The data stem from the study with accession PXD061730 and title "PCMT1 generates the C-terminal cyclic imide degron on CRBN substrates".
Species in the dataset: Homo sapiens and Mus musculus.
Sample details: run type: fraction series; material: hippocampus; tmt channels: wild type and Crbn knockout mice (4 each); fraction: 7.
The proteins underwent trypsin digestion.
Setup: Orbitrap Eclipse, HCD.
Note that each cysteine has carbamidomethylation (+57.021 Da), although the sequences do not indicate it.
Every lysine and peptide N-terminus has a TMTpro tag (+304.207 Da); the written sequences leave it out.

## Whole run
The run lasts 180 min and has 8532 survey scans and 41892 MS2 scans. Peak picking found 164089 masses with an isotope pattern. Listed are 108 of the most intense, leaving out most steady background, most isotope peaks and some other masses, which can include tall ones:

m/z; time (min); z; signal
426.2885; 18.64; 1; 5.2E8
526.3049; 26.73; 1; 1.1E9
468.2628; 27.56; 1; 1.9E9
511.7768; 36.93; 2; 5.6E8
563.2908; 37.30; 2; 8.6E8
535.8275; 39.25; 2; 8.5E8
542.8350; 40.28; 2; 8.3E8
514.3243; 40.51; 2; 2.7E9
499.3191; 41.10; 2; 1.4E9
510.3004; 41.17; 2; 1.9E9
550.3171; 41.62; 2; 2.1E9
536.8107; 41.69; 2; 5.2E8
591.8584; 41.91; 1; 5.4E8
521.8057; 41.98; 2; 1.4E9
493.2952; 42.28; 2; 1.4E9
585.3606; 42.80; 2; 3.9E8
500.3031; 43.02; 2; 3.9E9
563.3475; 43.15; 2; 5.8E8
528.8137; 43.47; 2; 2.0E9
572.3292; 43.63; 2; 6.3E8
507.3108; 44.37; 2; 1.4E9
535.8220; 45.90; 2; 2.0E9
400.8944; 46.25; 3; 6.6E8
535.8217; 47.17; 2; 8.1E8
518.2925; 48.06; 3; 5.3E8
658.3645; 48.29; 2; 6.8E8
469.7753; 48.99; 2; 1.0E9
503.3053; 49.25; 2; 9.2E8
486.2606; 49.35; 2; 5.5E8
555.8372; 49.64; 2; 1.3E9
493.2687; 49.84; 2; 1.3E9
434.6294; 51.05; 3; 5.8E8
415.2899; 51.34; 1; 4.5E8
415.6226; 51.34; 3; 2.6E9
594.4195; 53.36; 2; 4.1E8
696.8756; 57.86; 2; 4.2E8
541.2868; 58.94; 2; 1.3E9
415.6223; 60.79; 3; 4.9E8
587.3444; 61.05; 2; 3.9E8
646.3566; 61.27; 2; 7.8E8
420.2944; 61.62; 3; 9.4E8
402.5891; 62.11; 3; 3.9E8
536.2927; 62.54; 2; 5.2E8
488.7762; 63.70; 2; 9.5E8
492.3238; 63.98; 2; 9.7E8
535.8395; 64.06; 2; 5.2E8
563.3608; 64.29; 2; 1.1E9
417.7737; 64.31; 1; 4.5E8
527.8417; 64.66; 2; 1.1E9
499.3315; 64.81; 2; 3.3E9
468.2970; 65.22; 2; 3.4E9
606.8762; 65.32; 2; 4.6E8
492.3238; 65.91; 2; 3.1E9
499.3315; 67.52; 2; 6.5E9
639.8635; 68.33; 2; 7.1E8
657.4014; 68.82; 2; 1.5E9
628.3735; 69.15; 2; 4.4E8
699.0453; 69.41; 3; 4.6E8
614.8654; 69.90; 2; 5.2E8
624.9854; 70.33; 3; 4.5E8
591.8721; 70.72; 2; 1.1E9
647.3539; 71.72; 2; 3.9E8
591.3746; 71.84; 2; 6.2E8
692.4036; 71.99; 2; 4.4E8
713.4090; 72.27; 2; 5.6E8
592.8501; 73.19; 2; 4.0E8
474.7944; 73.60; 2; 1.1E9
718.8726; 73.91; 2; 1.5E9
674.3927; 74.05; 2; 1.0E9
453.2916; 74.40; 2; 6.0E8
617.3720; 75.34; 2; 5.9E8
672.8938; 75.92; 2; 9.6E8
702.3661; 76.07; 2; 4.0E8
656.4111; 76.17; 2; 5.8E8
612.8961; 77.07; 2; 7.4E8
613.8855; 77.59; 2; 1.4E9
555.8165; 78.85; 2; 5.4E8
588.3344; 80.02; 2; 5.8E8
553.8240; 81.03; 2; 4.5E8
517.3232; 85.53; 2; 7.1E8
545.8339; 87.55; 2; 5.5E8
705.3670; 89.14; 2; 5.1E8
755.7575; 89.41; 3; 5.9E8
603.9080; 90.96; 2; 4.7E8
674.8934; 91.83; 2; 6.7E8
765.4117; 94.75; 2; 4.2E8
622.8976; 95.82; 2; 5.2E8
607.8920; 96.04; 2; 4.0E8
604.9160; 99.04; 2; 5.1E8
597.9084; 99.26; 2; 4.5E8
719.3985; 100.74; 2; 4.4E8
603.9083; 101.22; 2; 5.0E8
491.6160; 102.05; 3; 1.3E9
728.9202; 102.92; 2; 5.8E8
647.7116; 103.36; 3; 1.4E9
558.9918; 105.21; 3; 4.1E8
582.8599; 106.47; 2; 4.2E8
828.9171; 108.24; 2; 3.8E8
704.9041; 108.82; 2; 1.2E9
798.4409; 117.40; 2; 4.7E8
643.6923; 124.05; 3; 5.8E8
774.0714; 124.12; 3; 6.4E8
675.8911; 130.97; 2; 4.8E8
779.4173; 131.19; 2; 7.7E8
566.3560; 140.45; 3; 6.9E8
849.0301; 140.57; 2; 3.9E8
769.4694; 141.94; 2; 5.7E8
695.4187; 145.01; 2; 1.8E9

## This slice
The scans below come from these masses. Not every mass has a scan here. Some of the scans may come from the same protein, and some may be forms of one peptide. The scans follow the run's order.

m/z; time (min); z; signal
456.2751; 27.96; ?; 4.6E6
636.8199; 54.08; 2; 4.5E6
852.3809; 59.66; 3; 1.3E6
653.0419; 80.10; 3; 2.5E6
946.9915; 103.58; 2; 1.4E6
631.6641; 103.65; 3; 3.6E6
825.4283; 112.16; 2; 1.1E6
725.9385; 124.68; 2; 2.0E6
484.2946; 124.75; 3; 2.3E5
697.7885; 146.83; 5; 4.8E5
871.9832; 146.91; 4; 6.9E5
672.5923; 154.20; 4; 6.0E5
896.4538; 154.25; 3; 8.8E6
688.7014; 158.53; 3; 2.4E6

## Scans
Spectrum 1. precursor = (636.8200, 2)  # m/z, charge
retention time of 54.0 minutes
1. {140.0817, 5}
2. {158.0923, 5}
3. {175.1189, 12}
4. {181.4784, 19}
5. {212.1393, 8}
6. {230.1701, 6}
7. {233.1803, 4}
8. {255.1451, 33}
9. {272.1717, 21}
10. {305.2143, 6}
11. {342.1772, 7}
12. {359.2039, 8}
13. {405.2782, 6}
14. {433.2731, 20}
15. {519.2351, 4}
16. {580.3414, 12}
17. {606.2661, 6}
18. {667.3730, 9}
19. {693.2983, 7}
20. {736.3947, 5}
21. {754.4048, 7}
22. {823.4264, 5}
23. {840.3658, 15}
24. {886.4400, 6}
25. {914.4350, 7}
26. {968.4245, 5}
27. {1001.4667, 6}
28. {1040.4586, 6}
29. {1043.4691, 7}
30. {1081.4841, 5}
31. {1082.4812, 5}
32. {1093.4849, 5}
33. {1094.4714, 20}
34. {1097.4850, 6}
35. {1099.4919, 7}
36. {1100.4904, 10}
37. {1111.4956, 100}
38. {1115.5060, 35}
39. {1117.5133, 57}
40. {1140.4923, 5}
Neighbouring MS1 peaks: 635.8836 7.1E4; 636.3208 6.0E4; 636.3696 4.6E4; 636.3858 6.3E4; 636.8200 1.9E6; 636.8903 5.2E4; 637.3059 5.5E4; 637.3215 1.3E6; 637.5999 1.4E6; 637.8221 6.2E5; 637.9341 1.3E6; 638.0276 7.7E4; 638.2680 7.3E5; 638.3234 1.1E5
Marked peaks:
y1-NH3: 158.0923
y1: 175.1189
y2-NH3: 255.1451
y2: 272.1717
whole tag: 305.2143
y3-NH3: 342.1772
y3: 359.2039
a1: 405.2782
b1: 433.2731
y4: 519.2351
b2: 580.3414
y5: 606.2661
b3: 667.3730
y6: 693.2983
b4-H2O: 736.3947
b4: 754.4048
y7: 840.3658
a5: 886.4400
b5: 914.4350
b6: 1001.4667
b7-NH3: 1081.4841
b7-NH3 isotope: 1082.4812
Proposed peptide: QFSSCSPR
Probability correct: 0.99
Alternatives: none

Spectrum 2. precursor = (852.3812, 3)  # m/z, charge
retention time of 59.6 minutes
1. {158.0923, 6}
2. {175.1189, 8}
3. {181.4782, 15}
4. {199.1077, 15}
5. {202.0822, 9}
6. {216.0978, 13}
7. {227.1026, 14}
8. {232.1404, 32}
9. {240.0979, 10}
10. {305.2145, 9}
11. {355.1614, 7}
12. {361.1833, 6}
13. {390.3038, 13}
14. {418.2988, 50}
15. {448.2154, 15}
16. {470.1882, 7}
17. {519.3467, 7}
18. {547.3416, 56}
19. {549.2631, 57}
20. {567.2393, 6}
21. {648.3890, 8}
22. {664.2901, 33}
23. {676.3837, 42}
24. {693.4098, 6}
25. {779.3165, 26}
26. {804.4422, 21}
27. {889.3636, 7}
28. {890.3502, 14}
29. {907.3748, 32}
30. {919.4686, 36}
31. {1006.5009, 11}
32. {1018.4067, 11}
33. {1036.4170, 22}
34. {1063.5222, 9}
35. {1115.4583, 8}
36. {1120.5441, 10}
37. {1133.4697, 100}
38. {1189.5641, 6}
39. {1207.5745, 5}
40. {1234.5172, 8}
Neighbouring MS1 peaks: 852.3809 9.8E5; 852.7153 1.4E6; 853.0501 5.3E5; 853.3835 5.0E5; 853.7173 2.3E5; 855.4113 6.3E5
Marked peaks:
y1-NH3: 158.0923
y1: 175.1189
int. TP: 199.1077
int. SN: 202.0822
y4-NH3^2+: 216.0978
int. PE: 227.1026
y2: 232.1404
whole tag: 305.2145
int. PEQ: 355.1614
y3: 361.1833
a1: 390.3038
b1: 418.2988
y4: 448.2154
int. PEQD: 470.1882
a2: 519.3467
b2: 547.3416
y5: 549.2631
y10^2+: 567.2393
a3: 648.3890
y6: 664.2901
b3: 676.3837
y7: 779.3165
b4: 804.4422
y8-H2O: 889.3636
y8-NH3: 890.3502
y8: 907.3748
b5: 919.4686
b6: 1006.5009
y9-H2O: 1018.4067
y9: 1036.4170
b7: 1063.5222
y10-H2O: 1115.4583
b8: 1120.5441
y10: 1133.4697
b9-H2O: 1189.5641
b9: 1207.5745
y11: 1234.5172
Proposed peptide: LEEQDSGGSNTPEQDDTSEGR
Probability correct: 0.99
Alternatives: none

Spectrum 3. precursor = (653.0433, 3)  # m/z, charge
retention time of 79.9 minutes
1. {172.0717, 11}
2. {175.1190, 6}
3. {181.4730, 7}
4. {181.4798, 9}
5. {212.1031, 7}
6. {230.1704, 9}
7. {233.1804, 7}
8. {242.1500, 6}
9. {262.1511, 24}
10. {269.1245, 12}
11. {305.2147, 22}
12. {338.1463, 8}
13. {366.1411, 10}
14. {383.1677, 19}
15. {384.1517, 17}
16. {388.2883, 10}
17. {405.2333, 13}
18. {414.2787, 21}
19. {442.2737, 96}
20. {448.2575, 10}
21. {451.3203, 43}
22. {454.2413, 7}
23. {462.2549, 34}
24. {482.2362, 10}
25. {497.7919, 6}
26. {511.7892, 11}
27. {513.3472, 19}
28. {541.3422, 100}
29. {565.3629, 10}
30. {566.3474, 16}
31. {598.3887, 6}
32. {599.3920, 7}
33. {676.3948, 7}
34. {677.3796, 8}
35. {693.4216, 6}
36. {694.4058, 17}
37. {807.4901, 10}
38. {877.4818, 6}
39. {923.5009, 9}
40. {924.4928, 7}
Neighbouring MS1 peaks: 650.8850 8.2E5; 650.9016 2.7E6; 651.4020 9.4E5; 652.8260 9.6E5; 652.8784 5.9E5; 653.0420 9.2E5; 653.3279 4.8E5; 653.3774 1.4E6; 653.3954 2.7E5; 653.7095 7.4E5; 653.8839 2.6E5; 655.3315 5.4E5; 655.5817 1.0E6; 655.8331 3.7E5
Marked peaks:
int. GN: 172.0717
int. PGG: 212.1031
int. QI: 242.1500
int. PGGG: 269.1245
whole tag: 305.2147
int. PGGGN: 383.1677
b6^2+: 405.2333
a1: 414.2787
b1: 442.2737
y1: 451.3203
b7^2+: 462.2549
int. PGGGNV: 482.2362
b8^2+: 511.7892
a2: 513.3472
b2: 541.3422
y2: 566.3474
y3-H2O: 676.3948
y3-NH3: 677.3796
y3: 694.4058
y4: 807.4901
b7: 923.5009
Proposed peptide: HVPGGGNVQIQN(+0.98)K
Probability correct: 0.95
Alternatives: none

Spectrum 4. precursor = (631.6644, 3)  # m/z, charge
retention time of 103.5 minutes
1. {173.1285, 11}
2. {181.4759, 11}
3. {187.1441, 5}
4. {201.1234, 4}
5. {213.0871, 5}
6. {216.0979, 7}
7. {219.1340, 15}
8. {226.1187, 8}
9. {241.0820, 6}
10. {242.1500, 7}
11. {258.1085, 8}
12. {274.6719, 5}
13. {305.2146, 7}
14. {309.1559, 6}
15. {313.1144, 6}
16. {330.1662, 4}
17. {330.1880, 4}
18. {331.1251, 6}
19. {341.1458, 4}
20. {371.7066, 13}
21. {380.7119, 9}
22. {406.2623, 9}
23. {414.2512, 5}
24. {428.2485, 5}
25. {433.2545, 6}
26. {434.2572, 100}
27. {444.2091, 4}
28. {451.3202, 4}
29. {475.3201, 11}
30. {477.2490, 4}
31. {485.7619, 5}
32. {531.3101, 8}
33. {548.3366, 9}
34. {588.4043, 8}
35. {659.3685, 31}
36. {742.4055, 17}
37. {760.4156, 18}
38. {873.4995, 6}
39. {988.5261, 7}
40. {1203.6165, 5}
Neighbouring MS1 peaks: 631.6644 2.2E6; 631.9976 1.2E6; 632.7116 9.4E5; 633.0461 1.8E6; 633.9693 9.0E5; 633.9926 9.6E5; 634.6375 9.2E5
Marked peaks:
y2-H2O: 201.1234
int. SQ: 216.0979
y2: 219.1340
int. PQ: 226.1187
int. QI: 242.1500
int. QE: 258.1085
whole tag: 305.2146
int. DSQ-H2O: 313.1144
int. TLD: 330.1662
int. DSQ: 331.1251
a1: 406.2623
b1: 434.2572
int. LDSQ: 444.2091
b2: 531.3101
b3: 659.3685
b4-H2O: 742.4055
b4: 760.4156
b5: 873.4995
b6: 988.5261
b8: 1203.6165
Proposed peptide: EPQTLDSQIQETSI
Probability correct: 0.99
Alternatives: none

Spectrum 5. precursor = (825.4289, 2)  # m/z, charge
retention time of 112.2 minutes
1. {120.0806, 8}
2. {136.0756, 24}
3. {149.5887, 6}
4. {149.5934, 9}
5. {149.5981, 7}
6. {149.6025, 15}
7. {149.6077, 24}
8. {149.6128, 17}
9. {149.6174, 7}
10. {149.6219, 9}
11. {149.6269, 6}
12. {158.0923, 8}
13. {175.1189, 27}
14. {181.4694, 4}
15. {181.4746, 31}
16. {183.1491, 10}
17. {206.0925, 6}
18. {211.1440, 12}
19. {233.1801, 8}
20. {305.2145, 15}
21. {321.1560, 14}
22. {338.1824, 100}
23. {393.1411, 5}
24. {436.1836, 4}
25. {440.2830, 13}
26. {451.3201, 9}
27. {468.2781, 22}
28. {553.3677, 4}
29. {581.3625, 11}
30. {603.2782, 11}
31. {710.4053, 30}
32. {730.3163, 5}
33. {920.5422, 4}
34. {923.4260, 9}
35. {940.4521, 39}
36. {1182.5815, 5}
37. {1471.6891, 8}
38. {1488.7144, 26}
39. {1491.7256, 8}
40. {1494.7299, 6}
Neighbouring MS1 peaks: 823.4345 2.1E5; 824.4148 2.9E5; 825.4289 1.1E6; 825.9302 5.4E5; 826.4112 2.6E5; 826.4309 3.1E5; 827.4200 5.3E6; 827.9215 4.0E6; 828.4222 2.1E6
Marked peaks:
immonium Y: 136.0756
y1-NH3: 158.0923
y1: 175.1189
int. PL-CO: 183.1491
int. PL: 211.1440
whole tag: 305.2145
y2-NH3: 321.1560
y2: 338.1824
int. YND: 393.1411
y3-NH3: 436.1836
a1: 440.2830
b1: 468.2781
a2: 553.3677
b2: 581.3625
int. PLYND: 603.2782
b3: 710.4053
y5: 730.3163
b5: 920.5422
y7-NH3: 923.4260
y7: 940.4521
y9: 1182.5815
Proposed peptide: YLEPLYNDYR
Probability correct: 0.99
Alternatives: none

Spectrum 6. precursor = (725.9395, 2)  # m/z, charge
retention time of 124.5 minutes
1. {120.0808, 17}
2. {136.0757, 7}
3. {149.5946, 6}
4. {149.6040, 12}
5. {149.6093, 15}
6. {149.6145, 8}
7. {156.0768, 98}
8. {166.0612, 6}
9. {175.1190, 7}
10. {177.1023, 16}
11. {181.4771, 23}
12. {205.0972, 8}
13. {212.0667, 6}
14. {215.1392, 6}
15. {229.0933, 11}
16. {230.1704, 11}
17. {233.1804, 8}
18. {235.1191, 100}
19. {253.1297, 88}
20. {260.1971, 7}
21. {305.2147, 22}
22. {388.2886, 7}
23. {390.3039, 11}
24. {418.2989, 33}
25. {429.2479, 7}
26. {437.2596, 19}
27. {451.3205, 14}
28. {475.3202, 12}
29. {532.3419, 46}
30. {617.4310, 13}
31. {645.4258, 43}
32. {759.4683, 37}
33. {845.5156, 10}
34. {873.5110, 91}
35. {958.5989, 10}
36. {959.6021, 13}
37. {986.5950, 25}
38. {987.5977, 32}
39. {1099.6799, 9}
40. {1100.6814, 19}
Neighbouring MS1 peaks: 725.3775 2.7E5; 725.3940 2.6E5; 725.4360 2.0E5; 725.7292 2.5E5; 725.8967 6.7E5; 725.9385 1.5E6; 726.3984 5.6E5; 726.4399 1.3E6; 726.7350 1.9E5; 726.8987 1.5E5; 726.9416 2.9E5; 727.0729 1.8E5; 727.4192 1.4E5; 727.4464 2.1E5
Marked peaks:
y1: 156.0768
int. NN: 229.0933
y2-H2O: 235.1191
y2: 253.1297
whole tag: 305.2147
a1: 390.3039
b1: 418.2989
b2: 475.3202
b3: 532.3419
a4: 617.4310
b4: 645.4258
b5: 759.4683
a6: 845.5156
b6: 873.5110
a7: 958.5989
b7: 986.5950
b8: 1099.6799
Proposed peptide: LGGINNILVPH
Probability correct: 0.99
Alternatives: none

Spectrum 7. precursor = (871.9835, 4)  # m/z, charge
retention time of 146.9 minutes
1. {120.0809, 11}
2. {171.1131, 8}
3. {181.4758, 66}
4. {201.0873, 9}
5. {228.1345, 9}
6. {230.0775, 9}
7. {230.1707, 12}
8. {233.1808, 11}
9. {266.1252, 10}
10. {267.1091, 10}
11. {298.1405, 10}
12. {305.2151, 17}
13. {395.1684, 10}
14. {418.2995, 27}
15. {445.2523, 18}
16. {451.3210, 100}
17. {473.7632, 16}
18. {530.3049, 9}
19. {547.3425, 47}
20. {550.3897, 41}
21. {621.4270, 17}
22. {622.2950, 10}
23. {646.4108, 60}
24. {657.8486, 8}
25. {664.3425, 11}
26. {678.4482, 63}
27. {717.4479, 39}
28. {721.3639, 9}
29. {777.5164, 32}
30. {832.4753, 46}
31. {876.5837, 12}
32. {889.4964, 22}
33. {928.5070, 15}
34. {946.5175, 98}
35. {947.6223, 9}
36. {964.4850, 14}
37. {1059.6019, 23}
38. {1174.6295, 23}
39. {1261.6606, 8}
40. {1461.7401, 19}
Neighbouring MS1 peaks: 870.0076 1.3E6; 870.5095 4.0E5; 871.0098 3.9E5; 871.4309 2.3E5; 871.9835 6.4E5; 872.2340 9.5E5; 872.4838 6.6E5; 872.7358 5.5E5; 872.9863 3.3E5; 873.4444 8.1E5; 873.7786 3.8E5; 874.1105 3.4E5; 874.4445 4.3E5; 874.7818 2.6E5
Marked peaks:
int. VA: 171.1131
int. AE: 201.0873
int. GGL: 228.1345
int. DGG: 230.0775
int. HQ: 266.1252
int. EH: 267.1091
whole tag: 305.2151
int. EHQ: 395.1684
b1: 418.2995
y1: 451.3210
b2: 547.3425
y2: 550.3897
y3: 621.4270
b3: 646.4108
y4: 678.4482
b4: 717.4479
y5: 777.5164
b5: 832.4753
y6: 876.5837
b6: 889.4964
b7-H2O: 928.5070
b7: 946.5175
y7: 947.6223
b8: 1059.6019
b9: 1174.6295
b10: 1261.6606
b12: 1461.7401
Proposed peptide: LEVADGGLDSAELATQLGVEHQAVVGAVK
Probability correct: 0.99
Alternatives: none

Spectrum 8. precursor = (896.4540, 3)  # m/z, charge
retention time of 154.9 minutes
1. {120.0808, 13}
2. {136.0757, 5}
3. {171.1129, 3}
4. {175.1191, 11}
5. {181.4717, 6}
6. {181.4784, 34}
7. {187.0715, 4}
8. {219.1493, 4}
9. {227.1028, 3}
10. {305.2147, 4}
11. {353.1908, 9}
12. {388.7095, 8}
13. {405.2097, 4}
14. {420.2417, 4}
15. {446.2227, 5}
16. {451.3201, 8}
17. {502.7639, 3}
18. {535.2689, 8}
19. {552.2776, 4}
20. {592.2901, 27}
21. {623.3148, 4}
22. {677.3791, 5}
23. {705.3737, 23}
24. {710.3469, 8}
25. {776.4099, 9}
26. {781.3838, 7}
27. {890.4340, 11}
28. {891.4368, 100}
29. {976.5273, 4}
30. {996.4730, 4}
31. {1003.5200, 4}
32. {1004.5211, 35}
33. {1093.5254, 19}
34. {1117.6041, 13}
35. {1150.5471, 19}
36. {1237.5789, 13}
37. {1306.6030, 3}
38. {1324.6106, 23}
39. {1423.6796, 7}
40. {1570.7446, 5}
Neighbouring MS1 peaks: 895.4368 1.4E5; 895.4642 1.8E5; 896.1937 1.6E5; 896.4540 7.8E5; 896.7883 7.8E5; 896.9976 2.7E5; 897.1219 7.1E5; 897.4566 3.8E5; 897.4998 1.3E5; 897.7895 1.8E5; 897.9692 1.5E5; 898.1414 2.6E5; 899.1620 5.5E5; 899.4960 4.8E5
Marked peaks:
immonium F: 120.0808
int. GL: 171.1129
y1: 175.1191
int. AD: 187.0715
whole tag: 305.2147
y3: 405.2097
b1: 420.2417
b2: 535.2689
y4: 552.2776
b3: 592.2901
y5: 623.3148
a4: 677.3791
b4: 705.3737
y6: 710.3469
b5: 776.4099
y7: 781.3838
b6: 891.4368
a7: 976.5273
y9: 996.4730
b7: 1004.5211
y10: 1093.5254
b8: 1117.6041
y11: 1150.5471
y12: 1237.5789
y13-H2O: 1306.6030
y13: 1324.6106
y14: 1423.6796
y15: 1570.7446
Proposed peptide: DDGLADLLFVSSGPTNASAFTER
Probability correct: 0.99
Alternatives: none

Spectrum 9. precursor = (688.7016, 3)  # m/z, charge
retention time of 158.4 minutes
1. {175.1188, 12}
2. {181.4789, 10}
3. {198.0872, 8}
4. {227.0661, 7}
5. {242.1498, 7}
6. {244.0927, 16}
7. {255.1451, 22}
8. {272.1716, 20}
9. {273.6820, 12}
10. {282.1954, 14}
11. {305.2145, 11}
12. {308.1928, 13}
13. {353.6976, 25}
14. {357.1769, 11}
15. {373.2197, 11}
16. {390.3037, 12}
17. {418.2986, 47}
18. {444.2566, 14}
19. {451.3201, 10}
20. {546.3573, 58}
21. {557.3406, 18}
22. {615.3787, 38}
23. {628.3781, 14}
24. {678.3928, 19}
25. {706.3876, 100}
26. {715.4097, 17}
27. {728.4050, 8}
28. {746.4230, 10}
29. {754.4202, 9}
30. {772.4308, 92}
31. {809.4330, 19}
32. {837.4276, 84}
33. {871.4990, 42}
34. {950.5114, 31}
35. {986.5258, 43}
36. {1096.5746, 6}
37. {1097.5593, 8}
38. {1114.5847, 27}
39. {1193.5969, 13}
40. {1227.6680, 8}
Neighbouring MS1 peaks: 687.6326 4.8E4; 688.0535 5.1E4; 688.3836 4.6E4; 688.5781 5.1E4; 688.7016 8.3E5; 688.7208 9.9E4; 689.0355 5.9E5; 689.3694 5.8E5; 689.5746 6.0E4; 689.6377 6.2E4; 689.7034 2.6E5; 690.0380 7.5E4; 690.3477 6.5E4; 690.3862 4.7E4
Marked peaks:
y1: 175.1188
int. LQ: 242.1498
int. QD: 244.0927
y2-NH3: 255.1451
y2: 272.1716
whole tag: 305.2145
int. LQD: 357.1769
y3: 373.2197
a1: 390.3037
b1: 418.2986
y4: 444.2566
b2: 546.3573
y5: 557.3406
y6: 628.3781
a3: 678.3928
b3: 706.3876
y7: 715.4097
y8-H2O: 754.4202
y8: 772.4308
a4: 809.4330
b4: 837.4276
y9: 871.4990
b5: 950.5114
y10: 986.5258
y11-H2O: 1096.5746
y11-NH3: 1097.5593
y11: 1114.5847
b7: 1193.5969
y12: 1227.6680
Proposed peptide: IQCMLQDVGSALATPR
Probability correct: 0.99
Alternatives: none

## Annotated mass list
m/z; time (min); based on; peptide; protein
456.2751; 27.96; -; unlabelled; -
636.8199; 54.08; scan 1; QFSSCSPR; Mast1 (or a close relative)
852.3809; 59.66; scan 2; LEEQDSGGSNTPEQDDTSEGR; Mast1
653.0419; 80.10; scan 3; HVPGGGNVQIQN(+0.98)K; Map4
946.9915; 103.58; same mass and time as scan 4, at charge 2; EPQTLDSQIQETSI; Map4
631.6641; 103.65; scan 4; EPQTLDSQIQETSI; Map4
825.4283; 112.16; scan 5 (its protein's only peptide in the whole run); YLEPLYNDYR; Prpf38a (rests on one peptide)
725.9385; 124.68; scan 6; LGGINNILVPH; Ago3 (or a close relative)
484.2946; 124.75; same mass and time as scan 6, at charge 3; LGGINNILVPH; Ago3 (or a close relative)
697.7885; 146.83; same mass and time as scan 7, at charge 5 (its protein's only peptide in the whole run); LEVADGGLDSAELATQLGVEHQAVVGAVK; Farsa (rests on one peptide)
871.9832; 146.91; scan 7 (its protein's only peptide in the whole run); LEVADGGLDSAELATQLGVEHQAVVGAVK; Farsa (rests on one peptide)
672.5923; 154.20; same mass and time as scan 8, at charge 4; DDGLADLLFVSSGPTNASAFTER; Map4
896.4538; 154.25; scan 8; DDGLADLLFVSSGPTNASAFTER; Map4
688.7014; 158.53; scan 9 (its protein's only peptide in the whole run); IQCMLQDVGSALATPR; Mmab (rests on one peptide)

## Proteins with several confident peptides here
- Scans 1 and 2: 2 peptides of Microtubule-associated serine/threonine-protein kinase 1 (Mast1, Q9R1L5). These scans cover residues 341-361 and 705-712 of its 1570 residues. 1 of the peptides could also come from a close relative.
- Scans 3, 4 and 8: 3 peptides of Microtubule-associated protein 4 (Map4, P27546). These scans cover residues 146-168, 989-1001 and 1112-1125 of its 1125 residues.